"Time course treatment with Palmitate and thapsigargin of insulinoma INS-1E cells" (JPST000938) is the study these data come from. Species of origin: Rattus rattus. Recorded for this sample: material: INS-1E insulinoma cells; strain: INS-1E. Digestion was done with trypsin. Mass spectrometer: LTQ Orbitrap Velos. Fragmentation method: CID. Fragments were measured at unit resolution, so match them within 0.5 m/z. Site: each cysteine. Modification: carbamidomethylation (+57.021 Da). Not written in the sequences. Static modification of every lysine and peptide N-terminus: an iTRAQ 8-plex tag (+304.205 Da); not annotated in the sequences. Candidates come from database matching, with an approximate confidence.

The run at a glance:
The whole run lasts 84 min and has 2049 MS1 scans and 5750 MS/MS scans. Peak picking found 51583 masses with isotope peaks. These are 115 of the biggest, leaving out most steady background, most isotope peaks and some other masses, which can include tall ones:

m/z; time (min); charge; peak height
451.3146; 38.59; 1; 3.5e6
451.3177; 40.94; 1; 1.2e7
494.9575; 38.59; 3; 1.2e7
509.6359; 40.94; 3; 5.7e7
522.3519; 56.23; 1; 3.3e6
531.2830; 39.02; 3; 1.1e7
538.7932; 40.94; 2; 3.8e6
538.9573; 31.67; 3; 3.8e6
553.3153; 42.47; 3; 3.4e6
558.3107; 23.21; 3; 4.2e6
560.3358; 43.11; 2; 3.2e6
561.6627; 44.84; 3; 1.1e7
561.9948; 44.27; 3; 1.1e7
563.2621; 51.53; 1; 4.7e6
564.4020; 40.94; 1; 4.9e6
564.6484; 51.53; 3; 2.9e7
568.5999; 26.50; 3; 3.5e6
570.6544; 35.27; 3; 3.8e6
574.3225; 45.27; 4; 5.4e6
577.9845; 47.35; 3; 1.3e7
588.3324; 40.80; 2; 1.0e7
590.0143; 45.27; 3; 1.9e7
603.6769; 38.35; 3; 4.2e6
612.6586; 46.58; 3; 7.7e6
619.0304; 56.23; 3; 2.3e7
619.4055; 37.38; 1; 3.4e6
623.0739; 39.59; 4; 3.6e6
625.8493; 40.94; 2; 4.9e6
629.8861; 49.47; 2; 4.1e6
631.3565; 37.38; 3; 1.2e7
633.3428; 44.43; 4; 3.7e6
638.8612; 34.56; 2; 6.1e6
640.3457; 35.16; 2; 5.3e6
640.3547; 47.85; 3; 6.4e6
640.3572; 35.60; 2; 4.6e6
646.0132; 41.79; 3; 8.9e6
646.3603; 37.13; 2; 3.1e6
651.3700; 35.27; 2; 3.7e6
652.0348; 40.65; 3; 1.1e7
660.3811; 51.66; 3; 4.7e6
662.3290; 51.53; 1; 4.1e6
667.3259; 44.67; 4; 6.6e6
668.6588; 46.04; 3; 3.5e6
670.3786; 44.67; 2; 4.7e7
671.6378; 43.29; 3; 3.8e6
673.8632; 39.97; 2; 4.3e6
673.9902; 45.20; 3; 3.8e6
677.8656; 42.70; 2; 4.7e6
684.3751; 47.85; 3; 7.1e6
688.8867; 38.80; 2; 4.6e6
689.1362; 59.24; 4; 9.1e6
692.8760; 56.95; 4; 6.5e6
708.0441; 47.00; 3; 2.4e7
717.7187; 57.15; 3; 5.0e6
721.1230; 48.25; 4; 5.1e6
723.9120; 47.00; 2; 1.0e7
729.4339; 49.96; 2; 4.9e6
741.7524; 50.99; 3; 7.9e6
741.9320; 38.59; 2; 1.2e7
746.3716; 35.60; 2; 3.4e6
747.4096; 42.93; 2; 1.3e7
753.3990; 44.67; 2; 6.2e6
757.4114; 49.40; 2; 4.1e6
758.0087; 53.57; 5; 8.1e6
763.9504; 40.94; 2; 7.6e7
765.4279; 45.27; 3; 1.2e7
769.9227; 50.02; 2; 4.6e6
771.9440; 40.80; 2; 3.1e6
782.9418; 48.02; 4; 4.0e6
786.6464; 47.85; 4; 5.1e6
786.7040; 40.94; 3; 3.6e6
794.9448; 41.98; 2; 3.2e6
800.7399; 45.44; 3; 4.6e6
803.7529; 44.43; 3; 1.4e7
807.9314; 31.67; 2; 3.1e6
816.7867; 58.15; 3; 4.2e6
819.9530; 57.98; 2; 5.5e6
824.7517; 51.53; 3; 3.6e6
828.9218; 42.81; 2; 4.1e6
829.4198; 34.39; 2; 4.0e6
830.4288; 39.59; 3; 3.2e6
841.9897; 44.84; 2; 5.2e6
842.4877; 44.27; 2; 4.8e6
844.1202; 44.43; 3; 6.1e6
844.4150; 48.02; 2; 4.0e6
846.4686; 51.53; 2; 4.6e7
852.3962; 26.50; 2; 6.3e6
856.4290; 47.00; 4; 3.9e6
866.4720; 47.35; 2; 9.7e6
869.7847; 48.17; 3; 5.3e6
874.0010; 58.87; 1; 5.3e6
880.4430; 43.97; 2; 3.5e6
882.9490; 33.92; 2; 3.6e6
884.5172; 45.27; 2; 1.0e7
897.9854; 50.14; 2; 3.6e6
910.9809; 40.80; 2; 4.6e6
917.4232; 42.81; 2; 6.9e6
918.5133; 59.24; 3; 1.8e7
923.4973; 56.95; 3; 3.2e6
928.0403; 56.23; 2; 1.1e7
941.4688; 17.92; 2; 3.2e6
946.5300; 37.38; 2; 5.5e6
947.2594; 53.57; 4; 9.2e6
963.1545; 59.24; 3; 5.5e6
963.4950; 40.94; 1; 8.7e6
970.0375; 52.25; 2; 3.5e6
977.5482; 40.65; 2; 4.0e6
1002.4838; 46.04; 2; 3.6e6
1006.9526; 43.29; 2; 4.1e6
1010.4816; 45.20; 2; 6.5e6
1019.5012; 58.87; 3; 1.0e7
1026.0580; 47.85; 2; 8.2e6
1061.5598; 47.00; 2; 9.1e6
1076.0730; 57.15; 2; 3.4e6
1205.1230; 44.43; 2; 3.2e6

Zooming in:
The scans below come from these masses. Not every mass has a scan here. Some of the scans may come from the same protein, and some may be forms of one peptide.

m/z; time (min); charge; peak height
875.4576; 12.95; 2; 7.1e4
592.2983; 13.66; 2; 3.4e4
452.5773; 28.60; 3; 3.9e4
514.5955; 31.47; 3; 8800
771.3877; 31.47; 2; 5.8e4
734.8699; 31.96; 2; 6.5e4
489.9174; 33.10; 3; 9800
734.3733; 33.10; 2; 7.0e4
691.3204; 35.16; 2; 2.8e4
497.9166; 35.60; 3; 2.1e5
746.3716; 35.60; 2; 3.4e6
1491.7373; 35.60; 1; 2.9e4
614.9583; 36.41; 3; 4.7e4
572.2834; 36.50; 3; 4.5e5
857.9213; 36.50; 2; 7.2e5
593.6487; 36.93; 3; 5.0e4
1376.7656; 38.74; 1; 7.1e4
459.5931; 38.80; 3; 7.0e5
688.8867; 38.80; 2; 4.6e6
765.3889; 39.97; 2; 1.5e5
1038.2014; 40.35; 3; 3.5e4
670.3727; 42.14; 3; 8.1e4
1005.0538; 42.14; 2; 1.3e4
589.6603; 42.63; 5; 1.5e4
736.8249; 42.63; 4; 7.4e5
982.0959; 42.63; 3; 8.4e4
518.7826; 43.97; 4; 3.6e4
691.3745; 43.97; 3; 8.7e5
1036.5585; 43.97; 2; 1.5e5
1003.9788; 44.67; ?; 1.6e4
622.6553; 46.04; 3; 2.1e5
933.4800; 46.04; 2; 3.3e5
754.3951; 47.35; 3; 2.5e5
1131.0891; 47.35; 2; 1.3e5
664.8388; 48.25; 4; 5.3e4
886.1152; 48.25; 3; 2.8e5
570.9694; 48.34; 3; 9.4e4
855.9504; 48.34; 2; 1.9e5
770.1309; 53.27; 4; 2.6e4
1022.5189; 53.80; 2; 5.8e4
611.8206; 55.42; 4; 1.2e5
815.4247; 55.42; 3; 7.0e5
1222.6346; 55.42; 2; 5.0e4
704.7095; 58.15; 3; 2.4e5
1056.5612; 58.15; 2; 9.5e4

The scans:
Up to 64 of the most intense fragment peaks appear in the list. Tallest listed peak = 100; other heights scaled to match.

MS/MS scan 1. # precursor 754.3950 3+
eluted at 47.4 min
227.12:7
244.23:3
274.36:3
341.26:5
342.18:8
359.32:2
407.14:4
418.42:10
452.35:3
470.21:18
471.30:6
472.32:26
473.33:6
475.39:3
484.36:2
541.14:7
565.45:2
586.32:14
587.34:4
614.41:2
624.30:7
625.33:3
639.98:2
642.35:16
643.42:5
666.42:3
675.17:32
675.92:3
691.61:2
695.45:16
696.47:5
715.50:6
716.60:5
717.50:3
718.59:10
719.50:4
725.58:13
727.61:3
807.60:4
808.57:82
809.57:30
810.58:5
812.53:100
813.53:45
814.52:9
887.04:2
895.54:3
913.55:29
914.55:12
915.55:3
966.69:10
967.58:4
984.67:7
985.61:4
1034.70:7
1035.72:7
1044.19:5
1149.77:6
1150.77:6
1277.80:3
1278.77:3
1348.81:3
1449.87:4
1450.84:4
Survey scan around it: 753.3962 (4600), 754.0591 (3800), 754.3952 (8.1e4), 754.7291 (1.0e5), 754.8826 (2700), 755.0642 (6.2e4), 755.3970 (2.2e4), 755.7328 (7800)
Ranked matches:
1) LGGYLPEDQATPENPTVR | 0.99
Ions assigned: y7 812.53 | b5 808.57 | y7 isotope 813.53 | b10^2+ 675.17 | b5 isotope 809.57 | y8 913.55 | y4 472.32 | b4 695.45 | y5 586.32 | b11^2+ 725.58 | y8 isotope 914.55 | b1 418.42 | y13-H2O^2+ 718.59 | b7 1034.70 | y9 984.67 | y4 isotope 473.33 | b8 1149.77 | y6 715.50 | b4 isotope 696.47 | b17^2+ 1044.19 | b11 1449.87 | y5 isotope 587.34 | b11 isotope 1450.84 | b9 1277.80 | b2 475.39 | y2 274.36 | b10 1348.81 | y13^2+ 727.61 | b9 isotope 1278.77 | y11^2+ 614.41

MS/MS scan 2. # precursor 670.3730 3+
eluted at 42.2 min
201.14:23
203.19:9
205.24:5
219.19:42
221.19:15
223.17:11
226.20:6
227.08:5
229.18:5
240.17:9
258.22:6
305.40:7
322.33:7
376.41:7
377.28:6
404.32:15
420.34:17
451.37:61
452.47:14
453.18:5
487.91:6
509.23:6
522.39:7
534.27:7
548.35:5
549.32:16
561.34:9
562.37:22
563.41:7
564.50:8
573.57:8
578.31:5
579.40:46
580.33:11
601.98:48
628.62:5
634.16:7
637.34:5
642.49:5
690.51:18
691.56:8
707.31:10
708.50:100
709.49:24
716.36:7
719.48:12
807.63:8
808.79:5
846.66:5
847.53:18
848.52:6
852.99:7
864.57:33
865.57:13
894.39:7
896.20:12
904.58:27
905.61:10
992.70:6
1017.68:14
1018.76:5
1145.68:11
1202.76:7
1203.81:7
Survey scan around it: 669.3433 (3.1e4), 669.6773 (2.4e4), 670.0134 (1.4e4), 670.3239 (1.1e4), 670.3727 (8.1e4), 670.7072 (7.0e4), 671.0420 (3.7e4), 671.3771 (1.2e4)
Ranked matches:
1) DELGQGLQGVEQK | 0.99
Ions assigned: y3 708.50 | y1 451.37 | b9^2+ 601.98 | y2 579.40 | y5 864.57 | b6 904.58 | y3 isotope 709.49 | y2-NH3 562.37 | b5 847.53 | y3-H2O 690.51 | b1 420.34 | b2 549.32 | y4^2+ 404.32 | b7 1017.68 | y1 isotope 452.47 | y5 isotope 865.57 | b4 719.48 | b8 1145.68 | y2 isotope 580.33 | b6 isotope 905.61 | y2-H2O 561.34 | y4 807.63 | y3-H2O isotope 691.56 | b8-H2O^2+ 564.50 | y2-NH3 isotope 563.41 | b9 1202.76 | b5 isotope 848.52 | y6 992.70 | y6-H2O^2+ 487.91 | y1^2+ 226.20 | y5-H2O 846.66 | b10-H2O^2+ 642.49 | y4 isotope 808.79 | b7 isotope 1018.76

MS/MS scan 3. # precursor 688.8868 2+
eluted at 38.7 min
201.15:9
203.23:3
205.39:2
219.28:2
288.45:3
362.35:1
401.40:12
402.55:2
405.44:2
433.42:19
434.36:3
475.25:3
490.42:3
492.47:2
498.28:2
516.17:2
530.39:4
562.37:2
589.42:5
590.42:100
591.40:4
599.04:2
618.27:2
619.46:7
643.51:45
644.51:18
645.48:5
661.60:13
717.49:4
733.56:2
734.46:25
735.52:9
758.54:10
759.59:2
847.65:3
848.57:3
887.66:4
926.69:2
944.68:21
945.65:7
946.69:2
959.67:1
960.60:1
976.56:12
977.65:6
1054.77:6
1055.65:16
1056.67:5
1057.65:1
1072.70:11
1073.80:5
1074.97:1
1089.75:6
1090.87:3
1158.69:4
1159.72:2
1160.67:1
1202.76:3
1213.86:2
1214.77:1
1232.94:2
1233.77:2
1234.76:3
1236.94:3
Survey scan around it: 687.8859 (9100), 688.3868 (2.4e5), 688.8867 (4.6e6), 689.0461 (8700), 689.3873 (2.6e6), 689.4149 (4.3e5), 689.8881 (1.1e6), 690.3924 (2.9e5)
Ranked matches:
1) QGEDIEIIR | 0.99
Ions assigned: y5 643.51 | b4 734.46 | y8 944.68 | b1 433.42 | y5 isotope 644.51 | y3 401.40 | b6 976.56 | b7-NH3 1072.70 | y6 758.54 | b4 isotope 735.52 | y8 isotope 945.65 | b3 619.46 | b6 isotope 977.65 | b7 1089.75 | b7-NH3 isotope 1073.80 | b4-NH3 717.49 | y4 530.39 | y7 887.66 | b2 490.42 | b5 847.65 | b8 1202.76 | b7 isotope 1090.87 | b1 isotope 434.36 | y3 isotope 402.55 | y6 isotope 759.59 | a1 405.44

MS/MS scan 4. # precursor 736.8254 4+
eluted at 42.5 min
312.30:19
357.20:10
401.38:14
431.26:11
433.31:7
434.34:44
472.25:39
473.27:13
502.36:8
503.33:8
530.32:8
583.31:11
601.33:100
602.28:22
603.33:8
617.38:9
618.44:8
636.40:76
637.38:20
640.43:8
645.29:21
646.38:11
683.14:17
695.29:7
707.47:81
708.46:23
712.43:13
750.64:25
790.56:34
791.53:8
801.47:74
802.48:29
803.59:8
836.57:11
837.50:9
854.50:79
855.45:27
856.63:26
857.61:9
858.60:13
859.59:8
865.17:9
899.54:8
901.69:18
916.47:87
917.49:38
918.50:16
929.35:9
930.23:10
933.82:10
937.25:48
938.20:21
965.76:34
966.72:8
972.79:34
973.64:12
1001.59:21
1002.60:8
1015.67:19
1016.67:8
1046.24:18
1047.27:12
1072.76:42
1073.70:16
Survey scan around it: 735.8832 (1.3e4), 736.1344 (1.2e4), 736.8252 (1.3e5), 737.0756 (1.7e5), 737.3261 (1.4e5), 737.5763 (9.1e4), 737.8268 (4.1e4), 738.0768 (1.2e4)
Ranked matches:
1) ESDAM(+15.99)FAAERAPDW(+31.99)VDAEECHR | 0.90
Ions assigned: y4 601.33 | y7 916.47 | b4 707.47 | b5 854.50 | b3 636.40 | y6 801.47 | y15^2+ 937.25 | b1 434.34 | b16^2+ 1072.76 | y3 472.25 | y7 isotope 917.49 | y16^2+ 972.79 | b14^2+ 965.76 | y6 isotope 802.48 | b5 isotope 855.45 | b11^2+ 750.64 | b4 isotope 708.46 | y4 isotope 602.28 | b6 1001.59 | b3 isotope 637.38 | y2 312.30 | y14^2+ 901.69 | y17^2+ 1046.24 | y6^2+ 401.38 | y5-H2O 712.43 | y3 isotope 473.27 | y4-H2O 583.31 | y9^2+ 617.38 | b6 isotope 1002.60 | y7-NH3 899.54

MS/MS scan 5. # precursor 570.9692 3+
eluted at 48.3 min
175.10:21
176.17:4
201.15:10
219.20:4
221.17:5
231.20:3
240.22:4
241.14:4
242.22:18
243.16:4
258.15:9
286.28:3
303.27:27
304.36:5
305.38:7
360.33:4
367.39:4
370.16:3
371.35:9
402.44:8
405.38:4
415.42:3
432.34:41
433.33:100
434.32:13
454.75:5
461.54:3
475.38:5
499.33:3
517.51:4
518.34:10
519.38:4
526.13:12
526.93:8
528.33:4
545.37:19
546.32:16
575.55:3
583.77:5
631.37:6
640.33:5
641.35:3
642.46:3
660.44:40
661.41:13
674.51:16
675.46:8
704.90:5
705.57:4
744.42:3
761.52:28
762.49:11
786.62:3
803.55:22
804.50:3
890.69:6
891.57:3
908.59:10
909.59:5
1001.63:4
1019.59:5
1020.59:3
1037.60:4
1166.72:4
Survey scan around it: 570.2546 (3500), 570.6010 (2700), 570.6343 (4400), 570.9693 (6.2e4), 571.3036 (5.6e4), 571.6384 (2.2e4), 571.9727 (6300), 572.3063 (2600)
Ranked matches:
1) QLQEFTDLEQR | 0.99
Ions assigned: b1 433.33 | y3 432.34 | y5 660.44 | y6 761.52 | y2 303.27 | b4 803.55 | y1 175.10 | y4 545.37 | b3 674.51 | b1 isotope 434.32 | y5 isotope 661.41 | b6^2+ 526.13 | y6 isotope 762.49 | a2 518.34 | y7 908.59 | b3 isotope 675.46 | y7^2+ 454.75 | y8-H2O 1019.59 | y7 isotope 909.59 | y8 1037.60 | a1 405.38 | b7 1166.72 | b4 isotope 804.50 | y2-NH3 286.28 | y6-NH3 744.42

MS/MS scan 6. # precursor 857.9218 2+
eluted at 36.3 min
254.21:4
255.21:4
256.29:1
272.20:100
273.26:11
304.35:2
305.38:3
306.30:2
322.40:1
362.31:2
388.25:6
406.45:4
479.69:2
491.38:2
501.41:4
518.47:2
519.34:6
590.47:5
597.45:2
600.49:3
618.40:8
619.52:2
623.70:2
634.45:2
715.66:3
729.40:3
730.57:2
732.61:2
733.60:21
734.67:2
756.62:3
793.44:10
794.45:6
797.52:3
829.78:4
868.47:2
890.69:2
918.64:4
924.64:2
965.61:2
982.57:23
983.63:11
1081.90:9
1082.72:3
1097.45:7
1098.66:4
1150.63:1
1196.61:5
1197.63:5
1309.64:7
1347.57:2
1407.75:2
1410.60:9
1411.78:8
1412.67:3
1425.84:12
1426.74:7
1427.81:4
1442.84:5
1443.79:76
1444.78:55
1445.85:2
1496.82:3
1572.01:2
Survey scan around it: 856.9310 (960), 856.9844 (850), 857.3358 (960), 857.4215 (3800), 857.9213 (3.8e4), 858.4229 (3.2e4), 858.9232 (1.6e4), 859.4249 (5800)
Ranked matches:
1) TLVDNAYSCDPR | 0.99
Ions assigned: y2 272.20 | b10 1443.79 | b10 isotope 1444.78 | y8 982.57 | b4 733.60 | b10-H2O 1425.84 | y8 isotope 983.63 | b7 1081.90 | b3 618.40 | y11 1309.64 | y9 1097.45 | b2 519.34 | y10 1196.61 | a3 590.47 | b6 918.64 | y2-H2O 254.21 | b1 406.45 | b2-H2O 501.41 | b7 isotope 1082.72 | b4-H2O 715.66 | y6 797.52 | b3-H2O 600.49 | y5 634.45 | b4 isotope 734.67 | a2 491.38 | b3 isotope 619.52

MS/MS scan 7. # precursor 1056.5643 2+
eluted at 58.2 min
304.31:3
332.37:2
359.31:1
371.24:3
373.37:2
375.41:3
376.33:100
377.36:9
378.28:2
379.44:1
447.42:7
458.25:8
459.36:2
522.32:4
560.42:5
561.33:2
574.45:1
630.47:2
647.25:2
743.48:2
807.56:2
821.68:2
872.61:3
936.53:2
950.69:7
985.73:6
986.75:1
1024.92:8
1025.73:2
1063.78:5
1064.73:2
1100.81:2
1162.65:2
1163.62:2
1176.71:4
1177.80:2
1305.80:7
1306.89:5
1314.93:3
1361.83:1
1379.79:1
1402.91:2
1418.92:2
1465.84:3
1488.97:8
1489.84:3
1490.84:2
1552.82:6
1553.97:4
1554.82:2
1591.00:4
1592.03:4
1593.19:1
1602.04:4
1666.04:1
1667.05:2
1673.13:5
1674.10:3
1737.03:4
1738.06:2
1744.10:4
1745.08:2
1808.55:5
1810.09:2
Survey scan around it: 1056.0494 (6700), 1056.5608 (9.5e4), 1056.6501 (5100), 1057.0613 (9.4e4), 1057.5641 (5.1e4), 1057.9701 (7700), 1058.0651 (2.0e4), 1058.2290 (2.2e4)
Ranked matches:
1) AALSSSELLELGDSLM(+15.99)R | 0.99
Ions assigned: b1 376.33 | b1 isotope 377.36 | b2 447.42 | b7 950.69 | b10 1305.80 | y14 1552.82 | b10 isotope 1306.89 | b8 1063.78 | b3 560.42 | y16 1737.03 | b13 1591.00 | b13 isotope 1592.03 | y14 isotope 1553.97 | y4 522.32 | b9 1176.71 | y13 1465.84 | y2-H2O 304.31 | b11 1418.92 | y16 isotope 1738.06 | b8 isotope 1064.73 | b3 isotope 561.33 | b9 isotope 1177.80

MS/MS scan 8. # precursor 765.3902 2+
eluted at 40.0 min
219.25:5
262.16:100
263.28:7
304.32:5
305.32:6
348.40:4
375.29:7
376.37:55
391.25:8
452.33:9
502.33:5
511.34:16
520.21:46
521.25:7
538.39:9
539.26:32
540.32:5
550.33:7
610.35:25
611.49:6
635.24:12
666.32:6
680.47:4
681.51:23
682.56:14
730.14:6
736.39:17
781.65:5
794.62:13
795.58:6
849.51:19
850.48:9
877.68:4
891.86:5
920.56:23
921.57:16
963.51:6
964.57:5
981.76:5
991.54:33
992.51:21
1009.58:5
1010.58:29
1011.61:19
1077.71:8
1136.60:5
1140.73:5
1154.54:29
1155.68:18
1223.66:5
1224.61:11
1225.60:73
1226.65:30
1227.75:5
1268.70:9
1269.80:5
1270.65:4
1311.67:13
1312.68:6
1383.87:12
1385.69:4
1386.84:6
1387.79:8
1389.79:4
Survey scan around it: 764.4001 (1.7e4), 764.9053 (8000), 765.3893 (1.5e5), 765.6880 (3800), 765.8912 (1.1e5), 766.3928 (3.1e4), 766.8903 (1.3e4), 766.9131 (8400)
Ranked matches:
1) AYAALTDEESR | 0.99
Ions assigned: y2 262.16 | b1 376.37 | y4 520.21 | y9 991.54 | b2 539.26 | y10 1154.54 | b7 1010.58 | b3 610.35 | b4 681.51 | y8 920.56 | b7 isotope 1011.61 | y7 849.51 | y10 isotope 1155.68 | y6 736.39 | y8 isotope 921.57 | a2 511.34 | b5 794.62 | y5 635.24 | b9 1268.70 | y7 isotope 850.48 | y3 391.25 | b3 isotope 611.49 | b5 isotope 795.58 | b9 isotope 1269.80 | y4-H2O 502.33 | b2 isotope 540.32 | y10-H2O 1136.60 | b6-H2O 877.68 | a1 348.40

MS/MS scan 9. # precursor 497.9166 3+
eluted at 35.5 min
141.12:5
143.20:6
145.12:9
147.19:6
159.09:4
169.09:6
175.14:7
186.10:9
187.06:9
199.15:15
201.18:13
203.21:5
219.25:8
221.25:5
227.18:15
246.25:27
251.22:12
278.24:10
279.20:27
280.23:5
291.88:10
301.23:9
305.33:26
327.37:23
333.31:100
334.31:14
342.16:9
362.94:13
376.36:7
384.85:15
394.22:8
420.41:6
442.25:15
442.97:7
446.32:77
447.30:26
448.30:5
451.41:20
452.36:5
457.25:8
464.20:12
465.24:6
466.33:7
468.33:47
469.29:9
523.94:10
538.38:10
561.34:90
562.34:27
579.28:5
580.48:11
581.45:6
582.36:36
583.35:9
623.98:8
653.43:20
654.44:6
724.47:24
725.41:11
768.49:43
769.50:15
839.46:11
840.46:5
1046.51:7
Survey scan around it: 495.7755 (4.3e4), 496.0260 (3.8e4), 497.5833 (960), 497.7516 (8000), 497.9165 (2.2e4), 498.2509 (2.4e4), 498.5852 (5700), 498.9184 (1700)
Ranked matches:
1) YNADYDLSAR | 0.99
Ions assigned: y3 333.31 | y5 561.34 | y4 446.32 | b1 468.33 | b4 768.49 | b2 582.36 | y2 246.25 | y5 isotope 562.34 | y4 isotope 447.30 | y6 724.47 | b3^2+ 327.37 | b3 653.43 | b4 isotope 769.50 | y6^2+ 362.94 | y6 isotope 725.41 | y7 839.46 | b7^2+ 580.48 | b2^2+ 291.88 | b6^2+ 523.94 | b2 isotope 583.35 | b1 isotope 469.29 | b5-H2O^2+ 457.25 | b8^2+ 623.98 | y1 175.14 | b6 1046.51 | b5^2+ 466.33 | y7^2+ 420.41 | b3 isotope 654.44 | y7 isotope 840.46

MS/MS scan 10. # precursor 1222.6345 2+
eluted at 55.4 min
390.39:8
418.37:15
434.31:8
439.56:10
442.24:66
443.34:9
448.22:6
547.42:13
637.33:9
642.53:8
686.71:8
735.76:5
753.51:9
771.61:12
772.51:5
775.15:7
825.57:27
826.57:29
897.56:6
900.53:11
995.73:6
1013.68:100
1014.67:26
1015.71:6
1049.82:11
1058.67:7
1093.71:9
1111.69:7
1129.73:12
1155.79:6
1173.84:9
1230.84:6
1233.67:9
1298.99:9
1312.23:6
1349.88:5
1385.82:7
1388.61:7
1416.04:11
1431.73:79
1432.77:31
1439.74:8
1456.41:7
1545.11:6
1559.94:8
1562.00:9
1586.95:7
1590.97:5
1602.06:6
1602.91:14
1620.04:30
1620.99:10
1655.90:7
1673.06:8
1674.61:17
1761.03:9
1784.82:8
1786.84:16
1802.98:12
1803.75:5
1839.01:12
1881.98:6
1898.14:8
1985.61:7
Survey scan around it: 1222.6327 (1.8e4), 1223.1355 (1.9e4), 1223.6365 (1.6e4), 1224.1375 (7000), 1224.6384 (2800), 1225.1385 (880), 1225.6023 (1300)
Ranked matches:
1) LEYDAYRTDLEELSLGPR | 0.99
Ions assigned: y9 1013.68 | b9 1431.73 | y4 442.24 | b9 isotope 1432.77 | y14 1620.04 | b4 825.57 | y9 isotope 1014.67 | b1 418.37 | y14-NH3 1602.91 | b2 547.42 | b12 1802.98 | y7 771.61 | y8 900.53 | y14 isotope 1620.99 | y7-H2O 753.51 | y4 isotope 443.34 | y6 642.53 | a1 390.39 | b11-H2O 1655.90 | y10-NH3 1111.69 | b15^2+ 1058.67 | y13^2+ 775.15 | y12 1385.82 | y9-H2O 995.73 | y14-H2O 1602.06 | y7 isotope 772.51

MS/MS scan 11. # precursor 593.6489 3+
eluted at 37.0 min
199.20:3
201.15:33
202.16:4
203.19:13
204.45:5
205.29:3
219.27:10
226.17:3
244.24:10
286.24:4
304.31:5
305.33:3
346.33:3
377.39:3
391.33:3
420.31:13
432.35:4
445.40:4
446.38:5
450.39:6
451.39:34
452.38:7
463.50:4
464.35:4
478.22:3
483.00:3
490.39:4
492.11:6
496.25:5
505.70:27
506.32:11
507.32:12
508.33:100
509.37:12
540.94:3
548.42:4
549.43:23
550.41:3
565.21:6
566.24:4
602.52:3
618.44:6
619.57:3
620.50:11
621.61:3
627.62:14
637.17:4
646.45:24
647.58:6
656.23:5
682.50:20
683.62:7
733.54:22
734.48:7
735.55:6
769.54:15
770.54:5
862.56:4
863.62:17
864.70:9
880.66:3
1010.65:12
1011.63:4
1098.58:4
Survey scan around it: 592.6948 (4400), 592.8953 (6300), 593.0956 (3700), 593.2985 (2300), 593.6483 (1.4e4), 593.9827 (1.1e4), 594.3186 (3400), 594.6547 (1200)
Ranked matches:
1) DSLDQFSSSGK | 0.99
Ions assigned: y2 508.33 | y1 451.39 | b6^2+ 505.70 | b7^2+ 549.43 | y4 682.50 | b5 863.62 | y5 769.54 | b9-H2O^2+ 627.62 | b1 420.31 | y2 isotope 509.37 | b2 507.32 | b6 1010.65 | b3 620.50 | b5 isotope 864.70 | y4 isotope 683.62 | y1 isotope 452.38 | y5 isotope 770.54 | b5^2+ 432.35 | y9^2+ 637.17 | b6 isotope 1011.63 | b3 isotope 621.61 | b3-H2O 602.52

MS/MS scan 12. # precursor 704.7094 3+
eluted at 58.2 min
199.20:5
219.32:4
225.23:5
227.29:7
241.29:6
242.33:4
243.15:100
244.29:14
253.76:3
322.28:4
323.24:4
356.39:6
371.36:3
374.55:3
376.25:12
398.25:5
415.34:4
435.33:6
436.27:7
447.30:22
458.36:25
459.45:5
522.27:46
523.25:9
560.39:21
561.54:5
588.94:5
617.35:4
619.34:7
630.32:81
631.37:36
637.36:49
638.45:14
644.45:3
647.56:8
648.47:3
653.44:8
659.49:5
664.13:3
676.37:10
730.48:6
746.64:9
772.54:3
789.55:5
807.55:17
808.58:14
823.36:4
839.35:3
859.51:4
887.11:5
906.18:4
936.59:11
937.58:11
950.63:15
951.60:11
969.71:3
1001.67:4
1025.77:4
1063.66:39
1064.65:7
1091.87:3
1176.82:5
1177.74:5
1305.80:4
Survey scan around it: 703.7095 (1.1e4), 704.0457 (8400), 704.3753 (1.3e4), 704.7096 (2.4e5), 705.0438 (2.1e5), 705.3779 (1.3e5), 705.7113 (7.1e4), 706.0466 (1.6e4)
Same neutral mass as scan 7, in a different charge state and at about the same time. Shared peaks include that scan's b1, b2, b3, b7, b8, b9, b10 and y4.
Ranked matches:
1) AALSSSELLELGDSLM(+15.99)R | 0.99
Ions assigned: y5 637.36 | y4 522.27 | b8 1063.66 | b2 447.30 | b3 560.39 | y7 807.55 | b7 950.63 | y5 isotope 638.45 | b1 376.25 | y8 936.59 | y6-H2O 676.37 | y4 isotope 523.25 | b10^2+ 653.44 | b4 647.56 | b8 isotope 1064.65 | y3 435.33 | b9^2+ 588.94 | b3 isotope 561.54 | b9 1176.82 | b10 1305.80 | y2 322.28 | b16^2+ 969.71 | b10-H2O^2+ 644.45 | b4 isotope 648.47

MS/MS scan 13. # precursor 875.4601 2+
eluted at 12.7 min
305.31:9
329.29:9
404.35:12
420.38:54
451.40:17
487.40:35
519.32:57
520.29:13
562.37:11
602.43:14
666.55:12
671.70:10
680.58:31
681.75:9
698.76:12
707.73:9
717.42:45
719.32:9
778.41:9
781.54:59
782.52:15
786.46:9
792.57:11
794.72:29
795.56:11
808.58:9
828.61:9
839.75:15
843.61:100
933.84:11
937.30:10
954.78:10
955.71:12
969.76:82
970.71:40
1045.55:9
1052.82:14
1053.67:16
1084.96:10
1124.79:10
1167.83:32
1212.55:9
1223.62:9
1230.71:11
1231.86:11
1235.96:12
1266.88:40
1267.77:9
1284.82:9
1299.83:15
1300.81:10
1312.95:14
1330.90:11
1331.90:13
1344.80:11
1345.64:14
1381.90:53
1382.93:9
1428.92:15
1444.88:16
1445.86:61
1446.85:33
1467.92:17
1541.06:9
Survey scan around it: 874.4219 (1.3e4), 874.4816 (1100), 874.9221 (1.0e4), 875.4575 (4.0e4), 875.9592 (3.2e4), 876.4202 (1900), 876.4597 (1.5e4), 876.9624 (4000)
Ranked matches:
1) DVM(+15.99)DSTTTQK | 0.99
Ions assigned: y6 969.76 | b4 or y4 781.54 | b2 519.32 | b1 420.38 | y6 isotope 970.71 | y3 680.58 | y1 451.40 | b9 1299.83 | b2 isotope 520.29 | b3 666.55 | y9 1330.90 | y7 1084.96 | b9 isotope 1300.81 | y3 isotope 681.75

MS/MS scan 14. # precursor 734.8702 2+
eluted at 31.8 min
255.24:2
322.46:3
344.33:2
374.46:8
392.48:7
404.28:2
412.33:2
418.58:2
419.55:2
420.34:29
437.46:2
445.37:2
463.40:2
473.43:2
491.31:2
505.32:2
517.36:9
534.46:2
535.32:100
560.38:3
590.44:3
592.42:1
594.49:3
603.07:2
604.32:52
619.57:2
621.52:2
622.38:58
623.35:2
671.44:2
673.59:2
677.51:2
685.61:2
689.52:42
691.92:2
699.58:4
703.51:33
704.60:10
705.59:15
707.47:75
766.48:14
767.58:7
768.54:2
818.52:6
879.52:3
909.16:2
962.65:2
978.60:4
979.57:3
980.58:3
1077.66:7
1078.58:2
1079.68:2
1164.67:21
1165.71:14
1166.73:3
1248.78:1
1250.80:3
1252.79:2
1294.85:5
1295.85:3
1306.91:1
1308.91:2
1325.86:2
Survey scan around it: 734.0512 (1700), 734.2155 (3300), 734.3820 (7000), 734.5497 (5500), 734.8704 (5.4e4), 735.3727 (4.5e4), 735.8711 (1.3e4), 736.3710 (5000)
Ranked matches:
1) SVCDLTQADR | 0.90
Ions assigned: y6 703.51 | b4 766.48 | y6 isotope 704.60 | b1 392.48 | y9 1077.66 | b4 isotope 767.58 | y7 818.52 | b9 1294.85 | y8 978.60 | y8 isotope 979.57 | y5 590.44 | b9 isotope 1295.85 | b5 879.52 | y6-H2O 685.61 | y9 isotope 1078.58 | b6-H2O 962.65 | a2 463.40 | b2-H2O 473.43

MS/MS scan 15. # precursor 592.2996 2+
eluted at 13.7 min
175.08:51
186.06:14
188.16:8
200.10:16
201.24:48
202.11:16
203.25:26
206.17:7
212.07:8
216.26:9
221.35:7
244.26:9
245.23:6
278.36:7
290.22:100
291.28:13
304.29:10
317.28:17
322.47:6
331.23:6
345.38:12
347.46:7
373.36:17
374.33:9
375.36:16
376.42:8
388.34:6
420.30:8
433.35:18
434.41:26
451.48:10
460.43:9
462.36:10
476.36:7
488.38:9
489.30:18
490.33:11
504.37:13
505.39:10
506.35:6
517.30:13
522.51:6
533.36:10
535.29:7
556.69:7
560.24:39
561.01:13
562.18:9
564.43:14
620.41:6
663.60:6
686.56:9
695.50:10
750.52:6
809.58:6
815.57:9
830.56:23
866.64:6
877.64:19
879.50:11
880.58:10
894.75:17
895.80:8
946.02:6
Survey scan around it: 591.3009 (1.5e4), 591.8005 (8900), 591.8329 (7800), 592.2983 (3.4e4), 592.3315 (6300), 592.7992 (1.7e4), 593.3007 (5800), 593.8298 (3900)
Ranked matches:
1) EVSMEER | 0.30
Ions assigned: y1 175.08 | b1 434.41 | y3 433.35 | y4 564.43 | y2 304.29 | b2 533.36 | b3 620.41 | y6 750.52

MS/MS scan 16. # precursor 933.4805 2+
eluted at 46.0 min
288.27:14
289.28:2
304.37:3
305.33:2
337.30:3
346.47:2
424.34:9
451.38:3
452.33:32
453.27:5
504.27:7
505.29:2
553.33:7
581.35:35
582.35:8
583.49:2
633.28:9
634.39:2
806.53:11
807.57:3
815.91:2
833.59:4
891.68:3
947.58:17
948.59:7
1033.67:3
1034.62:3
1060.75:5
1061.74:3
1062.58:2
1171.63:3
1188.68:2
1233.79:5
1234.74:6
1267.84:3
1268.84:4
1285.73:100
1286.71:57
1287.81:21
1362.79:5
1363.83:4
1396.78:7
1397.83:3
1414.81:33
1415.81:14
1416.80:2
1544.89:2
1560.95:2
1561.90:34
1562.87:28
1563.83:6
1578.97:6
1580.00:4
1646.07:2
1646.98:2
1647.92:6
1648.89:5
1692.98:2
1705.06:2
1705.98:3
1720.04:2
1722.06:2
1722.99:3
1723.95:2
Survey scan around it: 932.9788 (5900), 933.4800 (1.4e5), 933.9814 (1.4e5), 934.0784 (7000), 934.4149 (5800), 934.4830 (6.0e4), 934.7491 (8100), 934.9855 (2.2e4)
Ranked matches:
1) FEPQINAEESEIR | 0.99
Ions assigned: y11 1285.73 | y11 isotope 1286.71 | b2 581.35 | b11-NH3 1561.90 | y12 1414.81 | b1 452.33 | b11-NH3 isotope 1562.87 | y8 947.58 | y12 isotope 1415.81 | y2 288.27 | b4 806.53 | y5 633.28 | a1 424.34 | b2 isotope 582.35 | y8 isotope 948.59 | y12-H2O 1396.78 | a2 553.33 | y4 504.27 | b11 1578.97 | b9 1362.79 | b1 isotope 453.27 | b8 1233.79 | y9 1060.75 | b9 isotope 1363.83 | b11 isotope 1580.00 | y11-NH3 1268.84 | y7 833.59 | y10-NH3 1171.63 | b4 isotope 807.57 | y9 isotope 1061.74 | b6 1033.67 | y11-H2O 1267.84 | a5 891.68 | y5 isotope 634.39 | y10 1188.68 | y4 isotope 505.29

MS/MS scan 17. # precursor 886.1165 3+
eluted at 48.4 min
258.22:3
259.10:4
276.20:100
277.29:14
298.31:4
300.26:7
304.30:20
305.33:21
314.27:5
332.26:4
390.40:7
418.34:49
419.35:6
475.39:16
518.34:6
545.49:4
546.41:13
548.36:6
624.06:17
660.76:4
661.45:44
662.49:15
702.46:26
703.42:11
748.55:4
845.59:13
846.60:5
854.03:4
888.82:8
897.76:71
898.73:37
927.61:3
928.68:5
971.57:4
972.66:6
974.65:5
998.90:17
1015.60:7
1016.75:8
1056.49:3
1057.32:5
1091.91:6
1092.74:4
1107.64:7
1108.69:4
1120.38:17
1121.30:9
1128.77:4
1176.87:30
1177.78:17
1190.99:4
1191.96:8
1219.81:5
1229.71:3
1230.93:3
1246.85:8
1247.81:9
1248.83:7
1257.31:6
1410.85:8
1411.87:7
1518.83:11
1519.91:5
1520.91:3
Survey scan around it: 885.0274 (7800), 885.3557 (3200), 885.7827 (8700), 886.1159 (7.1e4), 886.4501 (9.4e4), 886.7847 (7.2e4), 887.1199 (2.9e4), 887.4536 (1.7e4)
Ranked matches:
1) LGADSDPFSTDTLSSRPLSETR | 0.90
Ions assigned: y2 276.20 | y16^2+ 897.76 | b1 418.34 | b4 661.45 | y6 702.46 | y18^2+ 998.90 | y11^2+ 624.06 | y21^2+ 1120.38 | b2 475.39 | b4 isotope 662.49 | b3 546.41 | b6-H2O 845.59 | y6 isotope 703.42 | y11 1246.85 | b11 1410.85 | y9-NH3 1015.60 | b8 1107.64 | b11 isotope 1411.87 | a1 390.40 | b1 isotope 419.35 | a3 518.34 | b6-H2O isotope 846.60 | y2-NH3 259.10 | b5 748.55 | b8 isotope 1108.69 | y2-H2O 258.22 | y11-NH3 1229.71 | y8-H2O 927.61

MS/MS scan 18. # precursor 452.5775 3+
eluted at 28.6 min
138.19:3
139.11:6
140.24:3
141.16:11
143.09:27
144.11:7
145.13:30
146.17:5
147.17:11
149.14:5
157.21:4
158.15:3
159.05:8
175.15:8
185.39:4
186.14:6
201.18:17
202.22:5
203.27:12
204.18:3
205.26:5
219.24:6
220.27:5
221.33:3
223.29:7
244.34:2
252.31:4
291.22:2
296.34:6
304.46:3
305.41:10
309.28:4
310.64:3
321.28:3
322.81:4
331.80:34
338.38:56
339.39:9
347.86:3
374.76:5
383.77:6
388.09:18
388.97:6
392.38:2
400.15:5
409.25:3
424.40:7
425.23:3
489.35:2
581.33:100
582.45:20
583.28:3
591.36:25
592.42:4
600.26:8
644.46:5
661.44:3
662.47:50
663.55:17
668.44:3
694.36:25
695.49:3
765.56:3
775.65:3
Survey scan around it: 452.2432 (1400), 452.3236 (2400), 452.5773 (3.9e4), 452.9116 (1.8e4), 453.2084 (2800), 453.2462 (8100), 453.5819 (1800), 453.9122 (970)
Ranked matches: no peptide assigned

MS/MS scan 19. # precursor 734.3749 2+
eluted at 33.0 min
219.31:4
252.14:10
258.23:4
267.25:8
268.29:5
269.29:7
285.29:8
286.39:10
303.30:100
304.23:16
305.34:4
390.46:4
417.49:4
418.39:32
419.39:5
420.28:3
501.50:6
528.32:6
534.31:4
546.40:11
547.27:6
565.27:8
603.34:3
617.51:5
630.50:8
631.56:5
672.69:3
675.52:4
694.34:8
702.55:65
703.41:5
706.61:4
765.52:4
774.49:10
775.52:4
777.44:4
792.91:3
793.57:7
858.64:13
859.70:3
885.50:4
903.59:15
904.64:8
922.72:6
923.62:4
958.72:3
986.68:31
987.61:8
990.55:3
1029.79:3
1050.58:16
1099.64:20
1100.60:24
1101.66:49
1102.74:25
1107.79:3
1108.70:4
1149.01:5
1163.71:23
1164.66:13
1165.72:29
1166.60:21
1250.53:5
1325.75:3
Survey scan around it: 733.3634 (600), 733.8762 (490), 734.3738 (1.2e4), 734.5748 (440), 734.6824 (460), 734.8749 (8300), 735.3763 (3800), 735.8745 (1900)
Ranked matches:
1) LM(+15.99)EVEQDQR | 0.99
Ions assigned: y2 303.30 | b1 or y3 418.39 | b7 1165.72 | b7 isotope 1166.60 | y8 1050.58 | y7 903.59 | y4 546.40 | y6 774.49 | y7 isotope 904.64 | b2 565.27 | y2-H2O 285.29 | b3 694.34 | b4 793.57 | b5 922.72 | y4-H2O 528.32 | b5 isotope 923.62 | y7-H2O 885.50 | a4 765.52 | a1 390.46 | y5 675.52

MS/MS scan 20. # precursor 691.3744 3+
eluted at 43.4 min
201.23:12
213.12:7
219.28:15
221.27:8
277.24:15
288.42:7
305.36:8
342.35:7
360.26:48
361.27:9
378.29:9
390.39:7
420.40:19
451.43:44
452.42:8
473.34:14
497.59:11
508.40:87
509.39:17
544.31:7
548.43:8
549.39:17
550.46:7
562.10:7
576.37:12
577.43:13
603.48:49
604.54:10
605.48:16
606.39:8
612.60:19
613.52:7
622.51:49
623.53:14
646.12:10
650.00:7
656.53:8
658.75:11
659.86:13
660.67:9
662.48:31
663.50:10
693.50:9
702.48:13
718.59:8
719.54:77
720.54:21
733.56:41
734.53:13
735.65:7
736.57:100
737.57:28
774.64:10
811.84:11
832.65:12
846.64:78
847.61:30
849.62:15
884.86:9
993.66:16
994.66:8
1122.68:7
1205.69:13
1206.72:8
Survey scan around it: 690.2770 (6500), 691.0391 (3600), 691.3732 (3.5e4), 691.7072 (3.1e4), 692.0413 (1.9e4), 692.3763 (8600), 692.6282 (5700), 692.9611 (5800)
Ranked matches:
1) DEIAIM(+15.99)ETINNGK | 0.99
Ions assigned: y4 736.57 | y2 508.40 | b5 846.64 | y4-NH3 719.54 | y3 622.51 | b8-H2O^2+ 603.48 | y1 451.43 | b4 733.56 | b3 662.48 | b5 isotope 847.61 | y4 isotope 737.57 | y4-NH3 isotope 720.54 | b8^2+ 612.60 | b1 420.40 | b2 549.39 | y2 isotope 509.39 | b6 993.66 | y5 849.62 | y3 isotope 623.53 | b8-H2O 1205.69 | b4 isotope 734.53 | y5-NH3 832.65 | b6^2+ 497.59 | b12^2+ 811.84 | b3 isotope 663.50 | b8-H2O isotope 1206.72 | y1 isotope 452.42 | b6 isotope 994.66 | y4-H2O 718.59 | b7^2+ 562.10 | b2 isotope 550.46 | b7 1122.68

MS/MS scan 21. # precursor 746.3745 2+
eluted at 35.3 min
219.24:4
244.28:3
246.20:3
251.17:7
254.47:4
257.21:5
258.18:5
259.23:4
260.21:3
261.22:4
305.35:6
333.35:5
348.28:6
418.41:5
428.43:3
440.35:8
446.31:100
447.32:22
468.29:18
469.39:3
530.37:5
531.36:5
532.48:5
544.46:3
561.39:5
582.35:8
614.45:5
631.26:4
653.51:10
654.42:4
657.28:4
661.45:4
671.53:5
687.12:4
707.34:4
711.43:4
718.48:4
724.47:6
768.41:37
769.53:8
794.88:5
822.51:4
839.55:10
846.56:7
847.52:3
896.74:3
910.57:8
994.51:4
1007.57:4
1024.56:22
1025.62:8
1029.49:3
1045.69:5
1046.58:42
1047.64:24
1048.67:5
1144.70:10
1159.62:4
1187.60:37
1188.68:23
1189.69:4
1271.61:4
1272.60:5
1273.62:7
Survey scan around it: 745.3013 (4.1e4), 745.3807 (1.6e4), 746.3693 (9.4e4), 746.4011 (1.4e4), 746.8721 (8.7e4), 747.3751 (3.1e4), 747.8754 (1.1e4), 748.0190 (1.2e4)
Same neutral mass as scan 9, at another charge and at about the same time. Recurring here: that scan's b4, b6, y2, y3, y4, y5, y6 and y7.
Ranked matches:
1) YNADYDLSAR | 0.99
Ions assigned: y4 446.31 | b6 1046.58 | b4 768.41 | b6 isotope 1047.64 | y9 1024.56 | y4 isotope 447.32 | b1 468.29 | b3 653.51 | y7 839.55 | b2 582.35 | y9 isotope 1025.62 | a1 440.35 | y8 910.57 | b4 isotope 769.53 | y6 724.47 | y3 333.35 | y5 561.39 | y6-NH3 707.34 | b3 isotope 654.42 | y9-NH3 1007.57 | b7 1159.62 | y7-NH3 822.51 | y4-H2O 428.43 | b6-NH3 1029.49 | b1 isotope 469.39 | y2 246.20 | y5-NH3 544.46

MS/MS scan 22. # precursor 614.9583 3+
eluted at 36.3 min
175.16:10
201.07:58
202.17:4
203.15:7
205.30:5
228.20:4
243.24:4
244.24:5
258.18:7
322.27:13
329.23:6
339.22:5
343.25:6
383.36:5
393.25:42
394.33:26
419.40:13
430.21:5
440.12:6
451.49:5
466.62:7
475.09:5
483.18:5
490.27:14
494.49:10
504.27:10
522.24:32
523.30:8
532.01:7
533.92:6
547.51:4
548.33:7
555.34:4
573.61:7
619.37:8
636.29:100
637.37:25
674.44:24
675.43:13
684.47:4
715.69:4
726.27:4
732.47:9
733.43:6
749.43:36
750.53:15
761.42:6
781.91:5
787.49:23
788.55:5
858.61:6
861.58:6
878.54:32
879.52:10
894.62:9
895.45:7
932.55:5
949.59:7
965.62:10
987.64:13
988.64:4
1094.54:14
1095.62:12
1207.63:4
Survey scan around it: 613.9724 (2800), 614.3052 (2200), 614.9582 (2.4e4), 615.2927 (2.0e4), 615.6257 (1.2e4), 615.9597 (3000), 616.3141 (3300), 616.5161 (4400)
Ranked matches: unassigned

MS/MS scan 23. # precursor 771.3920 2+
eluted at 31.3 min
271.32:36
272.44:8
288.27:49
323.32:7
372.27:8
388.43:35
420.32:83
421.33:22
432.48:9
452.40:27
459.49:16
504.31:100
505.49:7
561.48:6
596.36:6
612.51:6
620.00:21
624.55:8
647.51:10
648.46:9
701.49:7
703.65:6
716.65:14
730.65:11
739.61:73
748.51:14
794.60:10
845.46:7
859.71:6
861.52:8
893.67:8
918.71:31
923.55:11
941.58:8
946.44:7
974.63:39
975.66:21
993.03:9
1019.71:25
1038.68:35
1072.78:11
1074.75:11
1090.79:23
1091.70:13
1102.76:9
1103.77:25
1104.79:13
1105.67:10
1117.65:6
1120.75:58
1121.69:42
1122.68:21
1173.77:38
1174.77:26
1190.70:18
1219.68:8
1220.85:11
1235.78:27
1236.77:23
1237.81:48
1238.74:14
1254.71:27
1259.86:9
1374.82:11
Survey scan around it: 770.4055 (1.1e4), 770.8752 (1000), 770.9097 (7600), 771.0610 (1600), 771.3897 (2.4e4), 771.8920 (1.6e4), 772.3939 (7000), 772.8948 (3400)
Ranked matches:
1) M(+15.99)ATGIEDSELR | 0.99
Ions assigned: y4 504.31 | y2 288.27 | y2-NH3 271.32 | b7 1038.68 | y8 918.71 | b1 452.40 | b9 1254.71 | y9 1019.71 | y10 1090.79 | y6 748.51 | y10 isotope 1091.70 | b6 923.55 | b5 794.60 | b3 624.55 | y7 861.52 | a3 596.36

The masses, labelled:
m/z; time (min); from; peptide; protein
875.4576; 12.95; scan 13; DVM(+15.99)DSTTTQK; Prpf8
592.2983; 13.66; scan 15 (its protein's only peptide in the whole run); EVSMEER (only a guess); Eml6, if the peptide is right (rests on one peptide)
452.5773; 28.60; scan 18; unknown; -
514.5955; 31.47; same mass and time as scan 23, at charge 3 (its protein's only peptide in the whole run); M(+15.99)ATGIEDSELR; Cul4a (rests on one peptide)
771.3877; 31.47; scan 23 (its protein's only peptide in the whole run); M(+15.99)ATGIEDSELR; Cul4a (rests on one peptide)
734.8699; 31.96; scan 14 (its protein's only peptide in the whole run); SVCDLTQADR; Snrnp48 (rests on one peptide)
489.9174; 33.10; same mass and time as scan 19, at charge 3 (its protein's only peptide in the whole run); LM(+15.99)EVEQDQR; Camkv (rests on one peptide)
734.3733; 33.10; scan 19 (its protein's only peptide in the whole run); LM(+15.99)EVEQDQR; Camkv (rests on one peptide)
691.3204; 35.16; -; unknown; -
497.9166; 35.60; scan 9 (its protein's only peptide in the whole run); YNADYDLSAR; Mtx1 (rests on one peptide)
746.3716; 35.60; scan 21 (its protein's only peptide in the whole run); YNADYDLSAR; Mtx1 (rests on one peptide)
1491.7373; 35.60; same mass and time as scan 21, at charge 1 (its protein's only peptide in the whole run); YNADYDLSAR; Mtx1 (rests on one peptide)
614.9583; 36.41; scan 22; unknown; -
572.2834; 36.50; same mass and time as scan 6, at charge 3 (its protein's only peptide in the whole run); TLVDNAYSCDPR; Dnajc2 (rests on one peptide)
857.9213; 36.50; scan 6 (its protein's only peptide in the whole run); TLVDNAYSCDPR; Dnajc2 (rests on one peptide)
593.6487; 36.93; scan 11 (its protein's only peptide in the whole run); DSLDQFSSSGK; Plekhh3 (rests on one peptide)
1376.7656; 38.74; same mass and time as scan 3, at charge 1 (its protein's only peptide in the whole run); QGEDIEIIR; Fyb1 (rests on one peptide)
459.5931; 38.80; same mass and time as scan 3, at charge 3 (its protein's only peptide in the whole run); QGEDIEIIR; Fyb1 (rests on one peptide)
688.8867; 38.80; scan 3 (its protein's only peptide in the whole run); QGEDIEIIR; Fyb1 (rests on one peptide)
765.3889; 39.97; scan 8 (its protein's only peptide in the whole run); AYAALTDEESR; Sec63 (rests on one peptide)
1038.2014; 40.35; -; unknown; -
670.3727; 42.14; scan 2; DELGQGLQGVEQK; Ckap4
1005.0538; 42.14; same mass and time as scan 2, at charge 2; DELGQGLQGVEQK; Ckap4
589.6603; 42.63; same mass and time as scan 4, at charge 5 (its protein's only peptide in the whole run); ESDAM(+15.99)FAAERAPDW(+31.99)VDAEECHR; Hgs (rests on one peptide)
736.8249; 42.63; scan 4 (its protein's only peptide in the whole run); ESDAM(+15.99)FAAERAPDW(+31.99)VDAEECHR; Hgs (rests on one peptide)
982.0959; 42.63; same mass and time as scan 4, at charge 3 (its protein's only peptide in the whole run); ESDAM(+15.99)FAAERAPDW(+31.99)VDAEECHR; Hgs (rests on one peptide)
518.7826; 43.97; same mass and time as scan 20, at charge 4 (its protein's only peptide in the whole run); DEIAIM(+15.99)ETINNGK; Aldh9a1 (rests on one peptide)
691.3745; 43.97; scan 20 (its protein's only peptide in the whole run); DEIAIM(+15.99)ETINNGK; Aldh9a1 (rests on one peptide)
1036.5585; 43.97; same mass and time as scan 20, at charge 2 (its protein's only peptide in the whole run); DEIAIM(+15.99)ETINNGK; Aldh9a1 (rests on one peptide)
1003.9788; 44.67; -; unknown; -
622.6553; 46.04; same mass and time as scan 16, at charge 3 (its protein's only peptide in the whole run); FEPQINAEESEIR; Gk (rests on one peptide)
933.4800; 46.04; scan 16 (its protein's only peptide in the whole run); FEPQINAEESEIR; Gk (rests on one peptide)
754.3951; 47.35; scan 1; LGGYLPEDQATPENPTVR; Dnajc13
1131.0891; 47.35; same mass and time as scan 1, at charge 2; LGGYLPEDQATPENPTVR; Dnajc13
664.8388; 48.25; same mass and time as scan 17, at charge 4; LGADSDPFSTDTLSSRPLSETR; Ankib1
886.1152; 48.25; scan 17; LGADSDPFSTDTLSSRPLSETR; Ankib1
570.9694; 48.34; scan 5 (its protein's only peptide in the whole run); QLQEFTDLEQR; Ppp1r37 (rests on one peptide)
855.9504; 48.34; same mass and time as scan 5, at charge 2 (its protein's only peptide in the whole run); QLQEFTDLEQR; Ppp1r37 (rests on one peptide)
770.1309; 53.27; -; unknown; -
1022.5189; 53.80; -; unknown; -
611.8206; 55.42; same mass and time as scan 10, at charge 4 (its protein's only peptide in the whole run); LEYDAYRTDLEELSLGPR; Arfip2 (rests on one peptide)
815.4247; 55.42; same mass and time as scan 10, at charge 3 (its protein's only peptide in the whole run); LEYDAYRTDLEELSLGPR; Arfip2 (rests on one peptide)
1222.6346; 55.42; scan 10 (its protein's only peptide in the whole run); LEYDAYRTDLEELSLGPR; Arfip2 (rests on one peptide)
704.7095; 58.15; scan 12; AALSSSELLELGDSLM(+15.99)R; Ankib1
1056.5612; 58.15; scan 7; AALSSSELLELGDSLM(+15.99)R; Ankib1

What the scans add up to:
- Scans 7, 12 and 17: 2 peptides of Ankyrin repeat and IBR domain-containing protein 1 (Ankib1, D4A731, Rattus norvegicus). These scans cover residues 909-947 of its 1091 residues.